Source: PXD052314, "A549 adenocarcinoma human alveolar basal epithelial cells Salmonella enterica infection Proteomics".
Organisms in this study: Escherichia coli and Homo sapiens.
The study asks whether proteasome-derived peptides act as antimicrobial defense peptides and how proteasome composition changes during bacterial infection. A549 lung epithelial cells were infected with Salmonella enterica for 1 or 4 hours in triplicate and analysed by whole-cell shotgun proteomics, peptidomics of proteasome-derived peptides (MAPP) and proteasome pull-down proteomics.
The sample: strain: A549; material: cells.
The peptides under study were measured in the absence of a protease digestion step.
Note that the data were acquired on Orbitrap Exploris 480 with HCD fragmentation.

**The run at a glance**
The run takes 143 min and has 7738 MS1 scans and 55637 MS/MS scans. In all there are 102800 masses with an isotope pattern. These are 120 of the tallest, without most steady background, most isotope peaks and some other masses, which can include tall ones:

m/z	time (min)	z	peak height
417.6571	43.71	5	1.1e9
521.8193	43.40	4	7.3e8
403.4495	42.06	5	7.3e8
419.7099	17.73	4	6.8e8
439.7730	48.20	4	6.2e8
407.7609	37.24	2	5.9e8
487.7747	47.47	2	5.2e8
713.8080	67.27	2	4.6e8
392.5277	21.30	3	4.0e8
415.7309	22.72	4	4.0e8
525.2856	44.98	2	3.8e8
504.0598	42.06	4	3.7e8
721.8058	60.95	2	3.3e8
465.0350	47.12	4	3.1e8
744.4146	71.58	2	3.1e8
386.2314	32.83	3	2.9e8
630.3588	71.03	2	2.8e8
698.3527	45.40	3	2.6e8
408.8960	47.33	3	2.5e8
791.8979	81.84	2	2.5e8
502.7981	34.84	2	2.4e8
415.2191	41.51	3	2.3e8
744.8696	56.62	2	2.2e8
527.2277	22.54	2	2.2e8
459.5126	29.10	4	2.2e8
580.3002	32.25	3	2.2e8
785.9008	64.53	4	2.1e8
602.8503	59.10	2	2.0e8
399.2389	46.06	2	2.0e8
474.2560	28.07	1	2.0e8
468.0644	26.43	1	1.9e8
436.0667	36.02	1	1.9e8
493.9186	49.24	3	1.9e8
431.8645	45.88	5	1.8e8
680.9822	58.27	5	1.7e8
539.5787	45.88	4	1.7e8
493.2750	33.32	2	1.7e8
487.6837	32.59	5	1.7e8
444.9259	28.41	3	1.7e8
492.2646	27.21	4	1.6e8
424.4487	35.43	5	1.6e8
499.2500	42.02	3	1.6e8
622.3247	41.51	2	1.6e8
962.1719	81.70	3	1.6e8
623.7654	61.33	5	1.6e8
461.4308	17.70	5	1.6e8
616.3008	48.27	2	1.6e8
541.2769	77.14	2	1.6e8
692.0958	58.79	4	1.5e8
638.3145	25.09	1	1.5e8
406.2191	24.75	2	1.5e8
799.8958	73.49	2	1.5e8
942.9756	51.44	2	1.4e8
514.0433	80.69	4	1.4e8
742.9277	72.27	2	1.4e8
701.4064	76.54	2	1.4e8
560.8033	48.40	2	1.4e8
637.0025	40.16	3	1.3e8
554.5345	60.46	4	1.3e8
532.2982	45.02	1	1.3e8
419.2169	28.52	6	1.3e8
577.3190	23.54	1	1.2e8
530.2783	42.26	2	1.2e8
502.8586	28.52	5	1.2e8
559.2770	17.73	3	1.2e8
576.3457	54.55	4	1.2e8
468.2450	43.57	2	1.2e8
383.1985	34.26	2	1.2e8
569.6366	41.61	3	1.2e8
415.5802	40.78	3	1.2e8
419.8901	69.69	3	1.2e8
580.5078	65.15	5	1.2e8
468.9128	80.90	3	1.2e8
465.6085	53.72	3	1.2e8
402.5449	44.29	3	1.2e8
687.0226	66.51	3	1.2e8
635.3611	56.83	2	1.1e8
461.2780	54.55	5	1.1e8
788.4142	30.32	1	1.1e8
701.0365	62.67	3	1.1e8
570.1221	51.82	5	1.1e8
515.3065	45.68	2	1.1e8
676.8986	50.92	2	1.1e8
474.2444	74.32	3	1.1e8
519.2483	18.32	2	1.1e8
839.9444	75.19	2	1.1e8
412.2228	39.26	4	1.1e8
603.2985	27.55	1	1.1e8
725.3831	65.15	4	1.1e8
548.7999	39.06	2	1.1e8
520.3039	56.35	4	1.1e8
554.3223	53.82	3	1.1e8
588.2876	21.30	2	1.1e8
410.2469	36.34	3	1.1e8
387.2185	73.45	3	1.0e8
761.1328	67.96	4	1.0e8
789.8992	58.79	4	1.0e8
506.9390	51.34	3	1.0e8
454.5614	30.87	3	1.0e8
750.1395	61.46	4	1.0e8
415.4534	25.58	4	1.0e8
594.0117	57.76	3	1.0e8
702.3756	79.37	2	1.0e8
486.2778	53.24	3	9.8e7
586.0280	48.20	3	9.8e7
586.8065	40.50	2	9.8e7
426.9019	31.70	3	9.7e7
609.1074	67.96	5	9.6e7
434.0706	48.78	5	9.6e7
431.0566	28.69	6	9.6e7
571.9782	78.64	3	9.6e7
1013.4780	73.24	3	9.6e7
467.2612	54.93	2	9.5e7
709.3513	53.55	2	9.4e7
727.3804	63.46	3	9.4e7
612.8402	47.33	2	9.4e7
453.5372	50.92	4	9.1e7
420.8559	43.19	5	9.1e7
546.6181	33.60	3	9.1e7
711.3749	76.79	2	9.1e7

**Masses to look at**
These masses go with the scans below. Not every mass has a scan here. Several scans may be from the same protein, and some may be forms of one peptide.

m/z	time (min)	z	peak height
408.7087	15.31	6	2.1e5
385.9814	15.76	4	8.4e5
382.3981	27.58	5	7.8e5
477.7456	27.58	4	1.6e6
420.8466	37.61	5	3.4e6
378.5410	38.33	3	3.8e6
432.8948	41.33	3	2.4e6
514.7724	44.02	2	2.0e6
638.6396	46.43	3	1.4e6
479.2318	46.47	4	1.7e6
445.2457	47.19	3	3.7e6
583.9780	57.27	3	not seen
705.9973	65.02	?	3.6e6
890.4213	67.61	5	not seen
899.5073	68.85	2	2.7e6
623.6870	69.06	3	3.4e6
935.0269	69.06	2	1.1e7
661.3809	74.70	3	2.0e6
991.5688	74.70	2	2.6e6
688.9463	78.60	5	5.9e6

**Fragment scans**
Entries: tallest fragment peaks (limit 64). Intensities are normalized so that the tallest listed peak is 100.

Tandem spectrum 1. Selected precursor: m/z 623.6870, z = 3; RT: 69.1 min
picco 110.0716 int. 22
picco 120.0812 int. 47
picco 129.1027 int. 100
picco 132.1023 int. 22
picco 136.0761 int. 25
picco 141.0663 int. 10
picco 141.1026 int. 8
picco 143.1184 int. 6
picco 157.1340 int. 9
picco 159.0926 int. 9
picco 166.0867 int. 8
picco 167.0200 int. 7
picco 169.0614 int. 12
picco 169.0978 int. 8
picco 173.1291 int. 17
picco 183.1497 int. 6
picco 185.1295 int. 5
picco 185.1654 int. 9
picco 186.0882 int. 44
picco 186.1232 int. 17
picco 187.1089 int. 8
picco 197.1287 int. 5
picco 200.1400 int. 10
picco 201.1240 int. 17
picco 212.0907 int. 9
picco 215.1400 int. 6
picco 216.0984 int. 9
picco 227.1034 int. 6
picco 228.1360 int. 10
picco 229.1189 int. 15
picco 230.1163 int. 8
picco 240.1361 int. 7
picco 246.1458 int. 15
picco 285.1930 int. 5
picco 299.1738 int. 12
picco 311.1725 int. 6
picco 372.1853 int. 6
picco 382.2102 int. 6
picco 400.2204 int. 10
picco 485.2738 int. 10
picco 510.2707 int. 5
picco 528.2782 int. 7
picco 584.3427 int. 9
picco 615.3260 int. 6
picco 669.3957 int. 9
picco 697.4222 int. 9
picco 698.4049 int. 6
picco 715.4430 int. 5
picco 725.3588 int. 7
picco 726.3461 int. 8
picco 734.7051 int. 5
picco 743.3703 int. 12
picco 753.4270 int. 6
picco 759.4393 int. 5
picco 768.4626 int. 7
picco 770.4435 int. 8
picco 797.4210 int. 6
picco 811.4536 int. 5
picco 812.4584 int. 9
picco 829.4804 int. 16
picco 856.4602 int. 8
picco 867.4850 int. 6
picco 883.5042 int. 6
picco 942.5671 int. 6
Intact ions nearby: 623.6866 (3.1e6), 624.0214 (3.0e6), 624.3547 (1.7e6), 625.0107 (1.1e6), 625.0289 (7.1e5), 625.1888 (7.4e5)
Candidate peptides:
1) ANLTQSQIALNEKLVNL | very high
From: Eukaryotic translation initiation factor 3 subunit F (EIF3F, O00303)
Marked peaks: 132.1023 (y1), 169.0614 (b2-NH3), 186.0882 (b2), 228.1360 (y2-H2O), 229.1189 (y2-NH3), 246.1458 (y2), 299.1738 (b3), 382.2102 (b4-H2O), 400.2204 (b4), 485.2738 (int(LNEK)), 510.2707 (b5-H2O), 528.2782 (b5), 697.4222 (y6-H2O), 698.4049 (y6-NH3), 715.4430 (y6), 725.3588 (b7-H2O), 726.3461 (b7-NH3), 743.3703 (b7), 812.4584 (b15^2), 829.4804 (y7), 856.4602 (b8), 942.5671 (y8)

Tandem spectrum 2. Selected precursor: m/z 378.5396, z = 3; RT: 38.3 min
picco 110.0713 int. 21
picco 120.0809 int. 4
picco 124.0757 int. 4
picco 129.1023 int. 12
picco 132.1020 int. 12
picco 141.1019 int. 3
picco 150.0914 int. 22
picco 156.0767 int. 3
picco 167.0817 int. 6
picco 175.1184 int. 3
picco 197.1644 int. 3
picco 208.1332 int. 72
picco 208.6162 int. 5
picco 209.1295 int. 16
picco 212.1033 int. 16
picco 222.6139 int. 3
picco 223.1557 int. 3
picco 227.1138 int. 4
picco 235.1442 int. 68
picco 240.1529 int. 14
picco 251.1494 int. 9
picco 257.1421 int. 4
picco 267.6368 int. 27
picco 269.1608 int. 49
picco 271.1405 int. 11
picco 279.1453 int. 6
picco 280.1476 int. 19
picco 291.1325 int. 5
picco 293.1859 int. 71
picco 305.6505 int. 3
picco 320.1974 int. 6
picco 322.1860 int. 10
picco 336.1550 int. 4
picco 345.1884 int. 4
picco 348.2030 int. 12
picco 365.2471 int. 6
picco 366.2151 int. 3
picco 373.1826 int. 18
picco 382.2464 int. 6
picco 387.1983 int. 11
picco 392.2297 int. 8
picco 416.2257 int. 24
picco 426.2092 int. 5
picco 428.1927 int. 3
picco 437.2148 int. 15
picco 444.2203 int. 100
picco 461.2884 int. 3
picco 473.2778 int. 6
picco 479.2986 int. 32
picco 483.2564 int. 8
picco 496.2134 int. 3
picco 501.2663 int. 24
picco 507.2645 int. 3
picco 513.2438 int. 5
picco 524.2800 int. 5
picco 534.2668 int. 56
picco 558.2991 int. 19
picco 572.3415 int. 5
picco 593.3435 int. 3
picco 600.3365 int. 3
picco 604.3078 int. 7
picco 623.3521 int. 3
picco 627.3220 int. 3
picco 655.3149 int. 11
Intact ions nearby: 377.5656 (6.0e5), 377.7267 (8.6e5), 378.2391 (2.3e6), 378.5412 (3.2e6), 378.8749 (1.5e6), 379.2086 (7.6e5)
Candidate peptides:
1) SREAPNPIHL | very high
From: Eukaryotic translation initiation factor 3 subunit F (EIF3F, O00303)
Marked peaks: 110.0713 (Imm-H), 132.1020 (y1), 222.6139 (b4^2), 227.1138 (b2-NH3), 240.1529 (y4^2), 251.1494 (y2-H2O), 269.1608 (y2), 271.1405 (b5^2), 345.1884 (a3), 348.2030 (int(PIH)), 373.1826 (b3), 382.2464 (y3), 416.2257 (a4), 426.2092 (b4-H2O), 444.2203 (b4), 461.2884 (y4-H2O), 479.2986 (y4), 593.3435 (y5), 627.3220 (a6), 655.3149 (b6)

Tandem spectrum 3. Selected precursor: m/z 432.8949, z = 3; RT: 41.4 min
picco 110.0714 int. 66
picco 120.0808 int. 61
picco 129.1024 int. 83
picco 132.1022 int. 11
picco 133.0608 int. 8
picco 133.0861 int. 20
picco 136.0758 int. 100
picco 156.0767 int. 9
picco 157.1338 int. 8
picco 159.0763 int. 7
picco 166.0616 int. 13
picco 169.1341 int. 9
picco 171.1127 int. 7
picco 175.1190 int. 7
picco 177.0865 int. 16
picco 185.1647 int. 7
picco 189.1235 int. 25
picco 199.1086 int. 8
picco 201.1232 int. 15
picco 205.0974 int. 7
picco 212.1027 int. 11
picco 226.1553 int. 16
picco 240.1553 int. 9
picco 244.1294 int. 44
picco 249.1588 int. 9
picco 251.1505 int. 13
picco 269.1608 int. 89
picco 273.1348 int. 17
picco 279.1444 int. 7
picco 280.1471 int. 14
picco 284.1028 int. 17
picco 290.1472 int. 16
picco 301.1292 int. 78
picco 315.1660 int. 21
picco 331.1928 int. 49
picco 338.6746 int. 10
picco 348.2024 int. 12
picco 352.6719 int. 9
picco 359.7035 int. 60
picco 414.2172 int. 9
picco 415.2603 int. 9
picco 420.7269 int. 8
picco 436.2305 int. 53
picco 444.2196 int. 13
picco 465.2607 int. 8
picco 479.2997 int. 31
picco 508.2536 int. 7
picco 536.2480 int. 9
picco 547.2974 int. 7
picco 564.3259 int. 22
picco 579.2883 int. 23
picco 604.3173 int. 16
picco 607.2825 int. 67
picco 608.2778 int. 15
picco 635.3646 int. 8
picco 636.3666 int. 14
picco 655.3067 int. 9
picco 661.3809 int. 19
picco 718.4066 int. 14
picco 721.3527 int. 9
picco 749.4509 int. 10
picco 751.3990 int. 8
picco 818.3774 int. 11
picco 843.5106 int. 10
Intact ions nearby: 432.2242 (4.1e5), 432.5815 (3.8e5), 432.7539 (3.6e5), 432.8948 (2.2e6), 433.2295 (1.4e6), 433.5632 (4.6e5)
Compared with scan 2, this peptide measures about 163.07 Da heavier. Shared peaks include that scan's y1, y2, y4 and y4^2. Shifted by that mass, divided by the ion's charge: scan 2's b3 to 536.2480 (b4 here), b4 to 607.2825 (b5 here), b5^2 to 352.6719 (b6^2 here), b6 to 818.3774 (b7 here).
Candidate peptides:
1) YSREAPNPIHL | very high
From: Eukaryotic translation initiation factor 3 subunit F (EIF3F, O00303)
Marked peaks: 110.0714 (Imm-H), 132.1022 (y1), 136.0758 (Imm-Y), 240.1553 (y4^2), 251.1505 (y2-H2O), 269.1608 (y2), 348.2024 (int(PIH)), 352.6719 (b6^2), 444.2196 (int(SREA)), 479.2997 (y4), 508.2536 (a4), 536.2480 (b4), 579.2883 (a5), 607.2825 (b5), 818.3774 (b7)

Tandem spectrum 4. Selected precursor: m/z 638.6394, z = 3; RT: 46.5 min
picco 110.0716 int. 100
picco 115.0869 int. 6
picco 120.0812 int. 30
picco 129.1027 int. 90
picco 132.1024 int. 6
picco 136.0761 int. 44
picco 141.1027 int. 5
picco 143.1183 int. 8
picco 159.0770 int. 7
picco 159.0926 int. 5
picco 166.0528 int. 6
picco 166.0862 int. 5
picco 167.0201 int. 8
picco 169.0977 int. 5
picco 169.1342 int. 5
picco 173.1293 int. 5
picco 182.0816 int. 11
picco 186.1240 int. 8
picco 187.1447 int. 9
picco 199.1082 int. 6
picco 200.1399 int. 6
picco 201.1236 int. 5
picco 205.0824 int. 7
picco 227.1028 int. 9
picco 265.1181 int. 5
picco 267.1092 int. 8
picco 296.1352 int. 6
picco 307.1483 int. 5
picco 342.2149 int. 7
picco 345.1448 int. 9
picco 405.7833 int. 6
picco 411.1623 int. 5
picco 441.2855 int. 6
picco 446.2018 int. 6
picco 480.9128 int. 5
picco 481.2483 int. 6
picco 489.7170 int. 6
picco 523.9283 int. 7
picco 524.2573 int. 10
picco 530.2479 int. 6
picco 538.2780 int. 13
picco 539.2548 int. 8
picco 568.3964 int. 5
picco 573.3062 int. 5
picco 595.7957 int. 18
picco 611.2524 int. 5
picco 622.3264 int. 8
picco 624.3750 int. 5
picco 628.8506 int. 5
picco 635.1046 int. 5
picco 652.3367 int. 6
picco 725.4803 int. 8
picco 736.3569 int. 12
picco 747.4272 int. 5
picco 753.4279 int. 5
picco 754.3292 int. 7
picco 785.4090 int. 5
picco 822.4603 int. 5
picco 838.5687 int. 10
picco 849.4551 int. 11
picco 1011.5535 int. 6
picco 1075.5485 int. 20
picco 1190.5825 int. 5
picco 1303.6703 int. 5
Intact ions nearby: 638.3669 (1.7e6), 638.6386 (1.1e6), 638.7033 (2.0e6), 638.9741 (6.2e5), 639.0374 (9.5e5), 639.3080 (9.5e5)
Candidate peptides:
1) TGHDITEHSVLIHEYY | very high
From: Eukaryotic translation initiation factor 3 subunit F (EIF3F, O00303)
Marked peaks: 110.0716 (Imm-H), 136.0761 (Imm-Y), 159.0770 (b2), 182.0816 (y1), 296.1352 (b3), 345.1448 (y2), 411.1623 (b4), 446.2018 (b8^2), 489.7170 (b9^2), 530.2479 (b10-H2O^2), 539.2548 (b10^2), 595.7957 (b11^2), 611.2524 (y4), 652.3367 (b12^2), 754.3292 (b7), 1190.5825 (b11), 1303.6703 (b12)
Apparently also in the isolation window: AAKAVGKVIPELNGKLTGM[+15.9949] [z=3] - 166.0528 (y1), 342.2149 (b4), 441.2855 (b5), 622.3264 (y6), 849.4551 (y8), 1075.5485 (y10)

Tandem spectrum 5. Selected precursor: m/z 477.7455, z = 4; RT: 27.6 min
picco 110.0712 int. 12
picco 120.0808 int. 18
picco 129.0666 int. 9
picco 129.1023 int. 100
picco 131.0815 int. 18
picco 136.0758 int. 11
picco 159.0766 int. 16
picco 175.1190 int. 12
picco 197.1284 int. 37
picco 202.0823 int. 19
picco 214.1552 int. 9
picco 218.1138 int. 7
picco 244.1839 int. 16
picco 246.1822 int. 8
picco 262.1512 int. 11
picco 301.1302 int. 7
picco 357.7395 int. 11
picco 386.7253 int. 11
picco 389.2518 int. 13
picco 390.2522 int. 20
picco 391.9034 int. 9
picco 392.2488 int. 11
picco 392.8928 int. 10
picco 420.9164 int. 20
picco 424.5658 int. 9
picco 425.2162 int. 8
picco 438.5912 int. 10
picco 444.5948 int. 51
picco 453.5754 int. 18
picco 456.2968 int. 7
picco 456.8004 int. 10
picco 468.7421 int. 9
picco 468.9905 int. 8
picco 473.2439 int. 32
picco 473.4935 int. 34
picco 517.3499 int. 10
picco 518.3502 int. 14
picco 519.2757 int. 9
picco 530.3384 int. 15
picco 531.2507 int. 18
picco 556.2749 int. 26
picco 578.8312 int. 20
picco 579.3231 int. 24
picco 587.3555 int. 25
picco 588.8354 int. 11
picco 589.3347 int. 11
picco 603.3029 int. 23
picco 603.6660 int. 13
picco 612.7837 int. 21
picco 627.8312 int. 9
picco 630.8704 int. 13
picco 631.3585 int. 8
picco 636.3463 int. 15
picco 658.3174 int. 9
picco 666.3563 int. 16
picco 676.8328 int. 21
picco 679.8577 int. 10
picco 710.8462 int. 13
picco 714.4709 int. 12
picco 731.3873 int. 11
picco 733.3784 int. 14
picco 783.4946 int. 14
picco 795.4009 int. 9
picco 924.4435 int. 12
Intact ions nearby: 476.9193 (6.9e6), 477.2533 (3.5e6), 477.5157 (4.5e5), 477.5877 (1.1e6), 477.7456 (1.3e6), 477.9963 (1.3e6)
Candidate peptides:
1) QISNIKYHEEFEKSR | very high
From: LIM and SH3 domain protein 1 (LASP1, Q14847)
Marked peaks: 110.0712 (Imm-H), 120.0808 (Imm-F), 136.0758 (Imm-Y), 175.1190 (y1), 214.1552 (a2), 262.1512 (y2), 425.2162 (b4-H2O), 473.2439 (prec-H2O^4), 473.4935 (prec-NH3^4), 531.2507 (y8^2), 556.2749 (y13^3), 612.7837 (y9^2), 666.3563 (y5), 676.8328 (y10^2), 733.3784 (y11^2), 795.4009 (y6), 924.4435 (y7)

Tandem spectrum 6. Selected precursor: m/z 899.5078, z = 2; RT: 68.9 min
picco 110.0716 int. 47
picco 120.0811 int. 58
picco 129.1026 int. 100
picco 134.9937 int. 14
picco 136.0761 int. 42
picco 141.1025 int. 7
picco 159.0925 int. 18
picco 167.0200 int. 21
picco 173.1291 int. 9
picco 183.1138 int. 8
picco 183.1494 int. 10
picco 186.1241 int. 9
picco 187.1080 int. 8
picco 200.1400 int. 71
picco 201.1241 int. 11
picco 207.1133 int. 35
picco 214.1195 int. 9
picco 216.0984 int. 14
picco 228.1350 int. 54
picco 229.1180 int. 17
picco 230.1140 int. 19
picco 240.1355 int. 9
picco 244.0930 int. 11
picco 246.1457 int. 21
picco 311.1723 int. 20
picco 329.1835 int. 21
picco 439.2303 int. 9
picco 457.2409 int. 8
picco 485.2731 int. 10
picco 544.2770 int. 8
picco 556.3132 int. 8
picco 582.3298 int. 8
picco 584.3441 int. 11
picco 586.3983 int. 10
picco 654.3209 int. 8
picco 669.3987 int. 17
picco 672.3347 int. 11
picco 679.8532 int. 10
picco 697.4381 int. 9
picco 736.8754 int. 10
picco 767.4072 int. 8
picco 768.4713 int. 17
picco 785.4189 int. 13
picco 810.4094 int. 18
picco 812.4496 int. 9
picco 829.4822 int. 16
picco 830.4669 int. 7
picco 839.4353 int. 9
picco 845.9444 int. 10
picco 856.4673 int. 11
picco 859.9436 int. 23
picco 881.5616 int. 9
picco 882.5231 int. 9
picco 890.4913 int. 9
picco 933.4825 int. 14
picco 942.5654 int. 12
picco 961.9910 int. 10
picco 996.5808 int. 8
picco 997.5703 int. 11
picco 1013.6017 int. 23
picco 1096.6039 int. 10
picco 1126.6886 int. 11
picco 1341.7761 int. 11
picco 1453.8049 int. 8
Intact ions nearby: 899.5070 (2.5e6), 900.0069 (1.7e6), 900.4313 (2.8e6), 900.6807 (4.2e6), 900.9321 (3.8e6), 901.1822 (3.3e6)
Against scan 1, the neutral mass is about 71.04 Da lighter. Shared peaks include that scan's y2, y7 and y8. Shifted by that mass: that scan's b3 to 228.1350 (b2 here), b4 to 329.1835 (b3 here), b5 to 457.2409 (b4 here), b7 to 672.3347 (b6 here), b8 to 785.4189 (b7 here).
Candidate peptides:
1) NLTQSQIALNEKLVNL | very high
From: Eukaryotic translation initiation factor 3 subunit F (EIF3F, O00303)
Marked peaks: 200.1400 (a2), 228.1350 (b2), 229.1180 (y2-NH3), 246.1457 (y2), 311.1723 (b3-H2O), 329.1835 (b3), 439.2303 (b4-H2O), 457.2409 (b4), 485.2731 (int(LNEK)), 544.2770 (b5), 586.3983 (y5), 654.3209 (b6-H2O), 672.3347 (b6), 767.4072 (b7-H2O), 785.4189 (b7), 812.4496 (y7-NH3), 829.4822 (y7), 839.4353 (b8-NH3), 942.5654 (y8), 996.5808 (y9-NH3), 1013.6017 (y9), 1126.6886 (y10), 1341.7761 (y12), 1453.8049 (b13)

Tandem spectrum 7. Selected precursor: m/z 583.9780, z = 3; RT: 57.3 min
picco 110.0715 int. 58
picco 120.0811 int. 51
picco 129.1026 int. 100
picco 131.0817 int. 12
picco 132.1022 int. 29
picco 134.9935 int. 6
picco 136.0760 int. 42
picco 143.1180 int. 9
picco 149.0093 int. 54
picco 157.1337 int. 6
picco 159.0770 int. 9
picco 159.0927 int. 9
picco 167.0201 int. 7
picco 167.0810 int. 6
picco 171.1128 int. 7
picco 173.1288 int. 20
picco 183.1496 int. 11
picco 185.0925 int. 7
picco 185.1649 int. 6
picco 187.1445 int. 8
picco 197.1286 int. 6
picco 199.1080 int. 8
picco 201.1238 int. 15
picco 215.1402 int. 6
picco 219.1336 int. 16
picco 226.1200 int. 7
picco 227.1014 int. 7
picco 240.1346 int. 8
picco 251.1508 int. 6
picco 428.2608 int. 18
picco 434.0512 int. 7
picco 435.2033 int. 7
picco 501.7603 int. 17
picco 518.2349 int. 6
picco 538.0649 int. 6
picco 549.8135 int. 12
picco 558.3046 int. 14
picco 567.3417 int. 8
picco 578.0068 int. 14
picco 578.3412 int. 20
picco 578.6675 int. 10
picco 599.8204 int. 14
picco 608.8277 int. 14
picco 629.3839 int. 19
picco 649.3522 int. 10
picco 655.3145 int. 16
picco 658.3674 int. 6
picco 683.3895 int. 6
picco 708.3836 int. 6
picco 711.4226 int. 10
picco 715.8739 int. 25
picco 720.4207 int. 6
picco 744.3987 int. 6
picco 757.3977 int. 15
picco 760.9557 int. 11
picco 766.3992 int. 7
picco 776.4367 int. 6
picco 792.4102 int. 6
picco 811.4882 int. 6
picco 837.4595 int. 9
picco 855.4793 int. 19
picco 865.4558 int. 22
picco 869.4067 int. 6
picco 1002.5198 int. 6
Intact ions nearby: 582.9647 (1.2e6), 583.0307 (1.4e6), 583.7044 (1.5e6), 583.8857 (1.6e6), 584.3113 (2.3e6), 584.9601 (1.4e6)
Candidate peptides:
1) SREAPNPIHLTVDTSL | very high
From: Eukaryotic translation initiation factor 3 subunit F (EIF3F, O00303)
Marked peaks: 110.0715 (Imm-H), 132.1022 (y1), 201.1238 (y2-H2O), 219.1336 (y2), 435.2033 (y4), 501.7603 (b9^2), 558.3046 (b10^2), 599.8204 (b11-H2O^2), 608.8277 (b11^2), 649.3522 (b12-H2O^2), 655.3145 (b6), 658.3674 (b12^2), 715.8739 (b13^2), 757.3977 (b14-H2O^2), 766.3992 (b14^2), 837.4595 (a8), 865.4558 (b8), 1002.5198 (b9)

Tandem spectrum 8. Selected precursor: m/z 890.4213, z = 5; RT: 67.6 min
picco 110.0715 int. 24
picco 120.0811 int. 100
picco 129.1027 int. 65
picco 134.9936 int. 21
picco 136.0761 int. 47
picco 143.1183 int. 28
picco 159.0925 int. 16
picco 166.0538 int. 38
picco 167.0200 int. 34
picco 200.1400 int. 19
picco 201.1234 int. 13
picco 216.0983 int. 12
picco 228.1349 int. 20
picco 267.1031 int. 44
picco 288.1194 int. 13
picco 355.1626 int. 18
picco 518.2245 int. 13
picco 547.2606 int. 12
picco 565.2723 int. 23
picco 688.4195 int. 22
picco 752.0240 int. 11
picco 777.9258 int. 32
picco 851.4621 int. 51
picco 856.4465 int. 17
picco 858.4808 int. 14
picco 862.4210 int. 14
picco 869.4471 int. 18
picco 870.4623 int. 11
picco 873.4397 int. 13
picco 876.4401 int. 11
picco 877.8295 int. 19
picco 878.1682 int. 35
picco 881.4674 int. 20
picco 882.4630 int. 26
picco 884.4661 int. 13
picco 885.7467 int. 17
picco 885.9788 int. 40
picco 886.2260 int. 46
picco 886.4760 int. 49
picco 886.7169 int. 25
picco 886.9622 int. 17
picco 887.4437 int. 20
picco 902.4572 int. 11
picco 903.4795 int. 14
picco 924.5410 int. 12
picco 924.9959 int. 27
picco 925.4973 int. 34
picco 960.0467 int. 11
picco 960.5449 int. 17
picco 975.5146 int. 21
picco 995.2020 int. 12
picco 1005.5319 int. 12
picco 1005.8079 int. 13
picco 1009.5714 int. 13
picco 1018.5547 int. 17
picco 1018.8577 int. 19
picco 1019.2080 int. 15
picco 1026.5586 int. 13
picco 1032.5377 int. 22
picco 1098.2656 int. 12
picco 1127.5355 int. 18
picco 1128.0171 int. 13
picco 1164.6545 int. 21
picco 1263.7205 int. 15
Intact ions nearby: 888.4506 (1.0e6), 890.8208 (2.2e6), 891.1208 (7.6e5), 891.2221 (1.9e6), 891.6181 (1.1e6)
Candidate peptides: unidentified

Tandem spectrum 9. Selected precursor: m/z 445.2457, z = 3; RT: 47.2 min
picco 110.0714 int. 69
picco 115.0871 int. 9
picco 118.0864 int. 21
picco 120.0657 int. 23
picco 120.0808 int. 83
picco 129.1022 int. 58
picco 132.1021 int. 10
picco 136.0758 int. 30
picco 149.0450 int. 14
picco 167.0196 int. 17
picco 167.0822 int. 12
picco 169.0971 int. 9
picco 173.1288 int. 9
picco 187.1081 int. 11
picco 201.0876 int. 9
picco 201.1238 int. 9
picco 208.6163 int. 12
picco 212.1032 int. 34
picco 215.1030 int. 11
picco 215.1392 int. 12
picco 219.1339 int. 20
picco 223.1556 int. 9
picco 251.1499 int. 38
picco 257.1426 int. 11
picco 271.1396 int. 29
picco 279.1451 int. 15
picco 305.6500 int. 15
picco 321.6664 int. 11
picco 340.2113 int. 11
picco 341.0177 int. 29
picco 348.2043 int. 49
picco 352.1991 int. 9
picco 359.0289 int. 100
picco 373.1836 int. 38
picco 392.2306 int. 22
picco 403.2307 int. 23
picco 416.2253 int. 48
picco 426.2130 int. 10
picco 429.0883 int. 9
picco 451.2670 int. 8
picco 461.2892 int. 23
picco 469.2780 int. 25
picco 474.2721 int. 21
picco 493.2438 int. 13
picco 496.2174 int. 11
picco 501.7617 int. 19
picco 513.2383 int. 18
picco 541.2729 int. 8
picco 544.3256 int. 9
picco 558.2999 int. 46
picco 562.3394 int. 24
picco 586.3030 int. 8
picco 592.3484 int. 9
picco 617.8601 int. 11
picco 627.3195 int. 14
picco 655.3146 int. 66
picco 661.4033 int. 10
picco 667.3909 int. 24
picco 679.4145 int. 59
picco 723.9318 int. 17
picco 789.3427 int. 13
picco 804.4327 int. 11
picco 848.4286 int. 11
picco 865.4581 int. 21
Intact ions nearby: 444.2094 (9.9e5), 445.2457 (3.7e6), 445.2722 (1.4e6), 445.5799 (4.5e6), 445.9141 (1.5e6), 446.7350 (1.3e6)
Against scan 2, the neutral mass is about 200.12 Da heavier. Shared peaks include scan 2's b3, b5^2 and b6. Shifted by that mass, divided by the ion's charge: that scan's y2 to 469.2780 (y4 here), y4 to 679.4145 (y6 here), y4^2 to 340.2113 (y6^2 here).
Candidate peptides:
1) SREAPNPIHLTV | very high
From: Eukaryotic translation initiation factor 3 subunit F (EIF3F, O00303)
Marked peaks: 110.0714 (Imm-H), 118.0864 (y1), 201.1238 (y2-H2O), 219.1339 (y2), 271.1396 (b5^2), 340.2113 (y6^2), 348.2043 (int(PIH)), 352.1991 (int(HLT)), 373.1836 (b3), 426.2130 (b4-H2O), 451.2670 (y4-H2O), 461.2892 (int(PIHL)), 469.2780 (y4), 493.2438 (b9-NH3^2), 501.7617 (b9^2), 541.2729 (b5), 558.2999 (b10^2), 562.3394 (int(PIHLT)), 627.3195 (a6), 655.3146 (b6), 661.4033 (y6-H2O), 679.4145 (y6), 848.4286 (b8-NH3), 865.4581 (b8)

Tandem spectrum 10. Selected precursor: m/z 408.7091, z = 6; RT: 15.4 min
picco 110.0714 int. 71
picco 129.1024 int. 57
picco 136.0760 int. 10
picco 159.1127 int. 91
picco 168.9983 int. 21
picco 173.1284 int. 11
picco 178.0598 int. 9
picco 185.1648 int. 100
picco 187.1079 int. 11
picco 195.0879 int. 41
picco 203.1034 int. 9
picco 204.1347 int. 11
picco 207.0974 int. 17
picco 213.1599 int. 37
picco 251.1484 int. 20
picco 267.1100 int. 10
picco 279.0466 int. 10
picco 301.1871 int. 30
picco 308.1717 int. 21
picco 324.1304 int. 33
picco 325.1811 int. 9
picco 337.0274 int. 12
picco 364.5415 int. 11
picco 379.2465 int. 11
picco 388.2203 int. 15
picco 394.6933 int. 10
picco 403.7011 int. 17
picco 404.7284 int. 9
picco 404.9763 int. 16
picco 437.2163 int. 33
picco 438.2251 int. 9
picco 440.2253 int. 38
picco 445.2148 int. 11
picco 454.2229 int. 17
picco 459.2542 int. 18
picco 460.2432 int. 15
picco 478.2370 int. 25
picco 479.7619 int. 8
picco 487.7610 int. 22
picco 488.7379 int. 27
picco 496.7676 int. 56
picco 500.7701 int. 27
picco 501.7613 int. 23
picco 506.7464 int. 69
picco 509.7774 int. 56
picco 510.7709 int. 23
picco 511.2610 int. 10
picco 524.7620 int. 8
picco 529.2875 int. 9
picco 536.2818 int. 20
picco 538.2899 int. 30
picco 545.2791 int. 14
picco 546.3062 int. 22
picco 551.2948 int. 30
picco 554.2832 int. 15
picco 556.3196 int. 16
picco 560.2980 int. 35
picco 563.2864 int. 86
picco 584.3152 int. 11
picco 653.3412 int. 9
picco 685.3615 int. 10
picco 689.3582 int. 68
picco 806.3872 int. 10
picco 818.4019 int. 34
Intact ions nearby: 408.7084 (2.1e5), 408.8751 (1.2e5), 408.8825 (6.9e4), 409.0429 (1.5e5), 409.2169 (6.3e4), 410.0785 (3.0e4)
Candidate peptides: not identified

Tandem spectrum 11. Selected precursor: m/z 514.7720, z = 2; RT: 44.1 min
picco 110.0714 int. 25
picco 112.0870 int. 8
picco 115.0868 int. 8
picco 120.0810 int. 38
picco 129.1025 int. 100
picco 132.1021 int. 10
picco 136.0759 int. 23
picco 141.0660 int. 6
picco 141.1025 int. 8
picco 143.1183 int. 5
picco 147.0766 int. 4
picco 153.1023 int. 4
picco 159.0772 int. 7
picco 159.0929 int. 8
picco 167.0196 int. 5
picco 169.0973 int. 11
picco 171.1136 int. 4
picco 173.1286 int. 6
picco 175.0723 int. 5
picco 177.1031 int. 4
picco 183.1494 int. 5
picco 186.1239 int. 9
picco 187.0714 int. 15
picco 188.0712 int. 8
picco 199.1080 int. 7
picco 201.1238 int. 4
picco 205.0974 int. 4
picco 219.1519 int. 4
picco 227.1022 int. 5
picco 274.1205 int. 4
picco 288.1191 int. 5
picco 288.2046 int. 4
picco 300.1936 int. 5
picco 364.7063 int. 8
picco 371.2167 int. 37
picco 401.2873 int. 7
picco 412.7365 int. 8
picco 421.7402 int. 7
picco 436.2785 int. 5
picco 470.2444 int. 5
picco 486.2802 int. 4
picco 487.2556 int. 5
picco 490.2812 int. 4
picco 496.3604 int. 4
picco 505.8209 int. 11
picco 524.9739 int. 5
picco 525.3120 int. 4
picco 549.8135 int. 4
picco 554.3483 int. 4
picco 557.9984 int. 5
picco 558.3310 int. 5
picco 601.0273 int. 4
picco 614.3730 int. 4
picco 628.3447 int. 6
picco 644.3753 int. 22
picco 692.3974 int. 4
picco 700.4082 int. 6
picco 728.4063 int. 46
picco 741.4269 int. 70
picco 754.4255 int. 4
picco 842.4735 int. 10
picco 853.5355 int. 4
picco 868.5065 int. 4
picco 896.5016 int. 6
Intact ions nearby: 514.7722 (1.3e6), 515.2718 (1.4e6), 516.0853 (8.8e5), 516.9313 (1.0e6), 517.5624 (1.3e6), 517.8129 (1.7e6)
Candidate peptides:
1) ADTPENLRL | very high
From: LIM and SH3 domain protein 1 (LASP1, Q14847)
Marked peaks: 112.0870 (Imm-R-NH3), 132.1021 (y1), 159.0772 (a2), 187.0714 (b2), 288.1191 (b3), 288.2046 (y2), 371.2167 (y6^2), 401.2873 (y3), 412.7365 (y7-H2O^2), 421.7402 (y7^2), 470.2444 (y8-H2O^2), 644.3753 (y5), 741.4269 (y6), 842.4735 (y7)

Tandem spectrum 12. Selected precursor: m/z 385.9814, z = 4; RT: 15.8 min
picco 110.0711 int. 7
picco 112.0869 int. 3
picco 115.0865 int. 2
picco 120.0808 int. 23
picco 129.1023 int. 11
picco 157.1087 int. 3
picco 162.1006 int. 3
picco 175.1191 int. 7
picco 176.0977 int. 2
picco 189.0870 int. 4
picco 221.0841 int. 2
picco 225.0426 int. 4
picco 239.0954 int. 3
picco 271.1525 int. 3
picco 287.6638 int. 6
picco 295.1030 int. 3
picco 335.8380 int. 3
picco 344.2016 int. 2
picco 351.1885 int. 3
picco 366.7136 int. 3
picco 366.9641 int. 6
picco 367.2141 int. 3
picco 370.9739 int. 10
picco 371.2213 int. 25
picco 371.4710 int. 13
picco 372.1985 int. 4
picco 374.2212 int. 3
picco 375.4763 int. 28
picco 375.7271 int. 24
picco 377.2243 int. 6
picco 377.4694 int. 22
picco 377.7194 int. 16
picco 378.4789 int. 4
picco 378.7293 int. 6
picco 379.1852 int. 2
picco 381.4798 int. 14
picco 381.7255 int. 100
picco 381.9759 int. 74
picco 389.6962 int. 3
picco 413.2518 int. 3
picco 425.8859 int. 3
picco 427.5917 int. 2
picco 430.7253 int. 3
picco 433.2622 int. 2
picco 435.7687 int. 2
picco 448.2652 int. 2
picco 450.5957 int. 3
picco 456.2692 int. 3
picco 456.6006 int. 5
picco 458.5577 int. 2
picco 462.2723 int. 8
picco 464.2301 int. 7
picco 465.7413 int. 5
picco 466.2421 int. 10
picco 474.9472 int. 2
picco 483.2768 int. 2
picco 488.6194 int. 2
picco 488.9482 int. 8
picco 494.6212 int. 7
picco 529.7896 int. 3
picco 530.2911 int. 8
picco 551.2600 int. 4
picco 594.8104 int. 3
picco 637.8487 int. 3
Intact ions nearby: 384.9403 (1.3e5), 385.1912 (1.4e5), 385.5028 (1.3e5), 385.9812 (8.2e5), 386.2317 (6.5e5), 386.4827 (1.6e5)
Candidate peptides: unknown

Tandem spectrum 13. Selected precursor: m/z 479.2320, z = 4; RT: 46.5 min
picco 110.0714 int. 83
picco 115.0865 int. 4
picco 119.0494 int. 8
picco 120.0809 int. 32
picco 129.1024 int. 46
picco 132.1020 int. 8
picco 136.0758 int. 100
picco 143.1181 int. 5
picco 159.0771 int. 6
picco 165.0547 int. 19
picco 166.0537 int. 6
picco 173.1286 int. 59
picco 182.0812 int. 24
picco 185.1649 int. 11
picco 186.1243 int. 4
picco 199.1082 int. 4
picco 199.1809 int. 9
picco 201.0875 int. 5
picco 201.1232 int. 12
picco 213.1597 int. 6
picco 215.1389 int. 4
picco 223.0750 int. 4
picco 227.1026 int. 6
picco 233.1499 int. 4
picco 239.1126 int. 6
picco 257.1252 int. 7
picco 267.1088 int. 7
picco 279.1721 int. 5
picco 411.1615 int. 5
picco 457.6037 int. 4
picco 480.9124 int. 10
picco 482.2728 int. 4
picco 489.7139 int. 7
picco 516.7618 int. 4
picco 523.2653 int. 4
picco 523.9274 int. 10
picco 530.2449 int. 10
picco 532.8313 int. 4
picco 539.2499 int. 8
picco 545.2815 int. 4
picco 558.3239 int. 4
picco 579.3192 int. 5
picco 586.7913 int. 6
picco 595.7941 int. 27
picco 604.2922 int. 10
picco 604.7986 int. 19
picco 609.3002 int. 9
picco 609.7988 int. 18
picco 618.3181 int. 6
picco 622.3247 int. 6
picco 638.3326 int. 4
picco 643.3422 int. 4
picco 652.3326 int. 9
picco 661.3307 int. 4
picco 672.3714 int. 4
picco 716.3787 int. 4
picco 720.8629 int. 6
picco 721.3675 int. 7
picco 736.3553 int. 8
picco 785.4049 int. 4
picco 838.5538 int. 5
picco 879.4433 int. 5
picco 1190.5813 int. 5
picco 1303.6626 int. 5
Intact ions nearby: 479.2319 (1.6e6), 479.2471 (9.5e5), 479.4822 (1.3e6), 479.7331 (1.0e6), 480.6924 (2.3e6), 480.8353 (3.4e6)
Same neutral mass as scan 4, at another charge and at about the same time. The peaks in common include that scan's b4, b9^2, b10^2, b11, b11^2, b12, b12^2 and y1.
Candidate peptides:
1) TGHDITEHSVLIHEYY | very high
From: Eukaryotic translation initiation factor 3 subunit F (EIF3F, O00303)
Marked peaks: 110.0714 (Imm-H), 136.0758 (Imm-Y), 159.0771 (b2), 182.0812 (y1), 185.1649 (int(VL-CO)), 213.1597 (int(VL)), 215.1389 (int(IT)), 239.1126 (int(EH-CO)), 267.1088 (int(EH)), 411.1615 (b4), 480.9124 (b13^3), 489.7139 (b9^2), 523.9274 (b14^3), 530.2449 (b10-H2O^2), 539.2499 (b10^2), 586.7913 (b11-H2O^2), 595.7941 (b11^2), 652.3326 (b12^2), 720.8629 (b13^2), 721.3675 (b13^2 iso1), 1190.5813 (b11), 1303.6626 (b12)

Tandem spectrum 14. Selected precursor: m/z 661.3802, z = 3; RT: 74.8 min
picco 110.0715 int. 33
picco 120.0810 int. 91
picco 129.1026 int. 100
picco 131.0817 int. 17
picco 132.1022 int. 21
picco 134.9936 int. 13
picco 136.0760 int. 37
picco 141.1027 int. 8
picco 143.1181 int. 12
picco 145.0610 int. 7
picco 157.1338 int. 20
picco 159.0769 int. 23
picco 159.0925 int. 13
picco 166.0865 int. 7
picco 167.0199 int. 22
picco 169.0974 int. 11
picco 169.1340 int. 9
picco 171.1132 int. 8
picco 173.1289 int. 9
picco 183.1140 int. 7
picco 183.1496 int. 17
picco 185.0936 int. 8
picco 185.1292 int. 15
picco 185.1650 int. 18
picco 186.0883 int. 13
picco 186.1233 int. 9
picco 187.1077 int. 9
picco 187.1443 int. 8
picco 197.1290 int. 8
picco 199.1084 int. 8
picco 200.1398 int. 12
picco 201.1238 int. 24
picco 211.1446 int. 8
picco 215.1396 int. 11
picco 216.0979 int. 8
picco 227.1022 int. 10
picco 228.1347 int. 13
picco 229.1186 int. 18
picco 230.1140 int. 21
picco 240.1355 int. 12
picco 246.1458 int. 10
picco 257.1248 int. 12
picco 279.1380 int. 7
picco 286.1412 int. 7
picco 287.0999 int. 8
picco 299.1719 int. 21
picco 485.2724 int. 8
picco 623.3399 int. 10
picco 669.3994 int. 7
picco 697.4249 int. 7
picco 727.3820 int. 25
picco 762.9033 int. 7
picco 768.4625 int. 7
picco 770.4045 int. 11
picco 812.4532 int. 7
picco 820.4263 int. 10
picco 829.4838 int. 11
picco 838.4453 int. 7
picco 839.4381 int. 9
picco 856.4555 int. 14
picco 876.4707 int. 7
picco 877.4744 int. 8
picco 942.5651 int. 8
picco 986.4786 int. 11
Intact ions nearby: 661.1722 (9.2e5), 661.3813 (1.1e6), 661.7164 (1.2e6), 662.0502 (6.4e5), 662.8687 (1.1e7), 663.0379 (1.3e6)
Against scan 1, the neutral mass is about 113.08 Da heavier. Recurring here: that scan's y1, y2, y7 and y8. Moved by the same mass: scan 1's b2 to 299.1719 (b3 here), b7 to 856.4555 (b8 here).
Candidate peptides:
1) LANLTQSQIALNEKLVNL | high
From: Eukaryotic translation initiation factor 3 subunit F (EIF3F, O00303)
Marked peaks: 132.1022 (y1), 157.1338 (a2), 185.1292 (b2), 228.1347 (y2-H2O), 229.1186 (y2-NH3), 246.1458 (y2), 299.1719 (b3), 697.4249 (y6-H2O), 812.4532 (y7-NH3), 829.4838 (y7), 838.4453 (b8-H2O), 856.4555 (b8), 942.5651 (y8)

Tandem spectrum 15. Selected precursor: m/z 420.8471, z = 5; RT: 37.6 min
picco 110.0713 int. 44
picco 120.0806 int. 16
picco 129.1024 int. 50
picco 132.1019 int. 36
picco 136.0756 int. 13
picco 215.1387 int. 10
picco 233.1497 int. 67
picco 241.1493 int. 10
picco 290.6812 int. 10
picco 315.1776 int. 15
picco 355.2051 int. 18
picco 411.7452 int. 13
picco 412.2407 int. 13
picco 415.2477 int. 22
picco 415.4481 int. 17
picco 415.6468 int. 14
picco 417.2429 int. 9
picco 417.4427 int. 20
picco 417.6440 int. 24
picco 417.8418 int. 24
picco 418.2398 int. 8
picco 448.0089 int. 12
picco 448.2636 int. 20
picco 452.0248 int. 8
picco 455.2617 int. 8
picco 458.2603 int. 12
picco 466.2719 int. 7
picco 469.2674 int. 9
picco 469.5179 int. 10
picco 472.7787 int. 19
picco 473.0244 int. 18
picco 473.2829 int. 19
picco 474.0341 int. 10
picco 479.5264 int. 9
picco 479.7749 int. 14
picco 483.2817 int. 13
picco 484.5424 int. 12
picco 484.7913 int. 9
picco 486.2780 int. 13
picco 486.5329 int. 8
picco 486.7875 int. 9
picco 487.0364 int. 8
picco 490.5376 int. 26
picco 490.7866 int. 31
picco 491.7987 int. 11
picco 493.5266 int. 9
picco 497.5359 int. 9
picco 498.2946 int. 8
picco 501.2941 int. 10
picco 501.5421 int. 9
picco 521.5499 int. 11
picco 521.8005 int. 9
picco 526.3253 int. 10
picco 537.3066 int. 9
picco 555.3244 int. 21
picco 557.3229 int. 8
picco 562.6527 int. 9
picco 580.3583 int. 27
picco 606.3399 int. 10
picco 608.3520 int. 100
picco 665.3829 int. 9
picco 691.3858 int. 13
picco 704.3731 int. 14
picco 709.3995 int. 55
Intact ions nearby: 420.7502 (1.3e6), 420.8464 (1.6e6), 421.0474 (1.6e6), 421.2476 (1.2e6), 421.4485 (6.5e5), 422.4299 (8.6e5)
Candidate peptides: unknown

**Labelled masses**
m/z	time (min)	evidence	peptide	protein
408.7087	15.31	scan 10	unlabelled	-
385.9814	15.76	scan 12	unlabelled	-
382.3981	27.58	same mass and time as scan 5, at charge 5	QISNIKYHEEFEKSR	LASP1
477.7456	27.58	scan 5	QISNIKYHEEFEKSR	LASP1
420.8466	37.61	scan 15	unlabelled	-
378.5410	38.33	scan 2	SREAPNPIHL	EIF3F
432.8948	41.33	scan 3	YSREAPNPIHL	EIF3F
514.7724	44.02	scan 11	ADTPENLRL	LASP1
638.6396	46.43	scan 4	TGHDITEHSVLIHEYY	EIF3F
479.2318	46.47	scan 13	TGHDITEHSVLIHEYY	EIF3F
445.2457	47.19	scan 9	SREAPNPIHLTV	EIF3F
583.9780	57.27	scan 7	SREAPNPIHLTVDTSL	EIF3F
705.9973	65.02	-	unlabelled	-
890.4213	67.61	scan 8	unlabelled	-
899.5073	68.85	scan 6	NLTQSQIALNEKLVNL	EIF3F
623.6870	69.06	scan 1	ANLTQSQIALNEKLVNL	EIF3F
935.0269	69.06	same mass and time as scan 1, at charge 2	ANLTQSQIALNEKLVNL	EIF3F
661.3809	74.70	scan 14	LANLTQSQIALNEKLVNL	EIF3F
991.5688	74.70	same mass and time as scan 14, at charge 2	LANLTQSQIALNEKLVNL	EIF3F
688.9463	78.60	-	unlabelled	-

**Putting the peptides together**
- Scans 1, 2, 3, 4, 6, 7, 9, 13 and 14: 8 peptides of Eukaryotic translation initiation factor 3 subunit F (EIF3F, O00303). These scans cover residues 175-206 and 340-357 of its 357 residues.
- Scans 5 and 11: 2 peptides of LIM and SH3 domain protein 1 (LASP1, Q14847). These scans cover residues 66-74 and 116-130 of its 261 residues.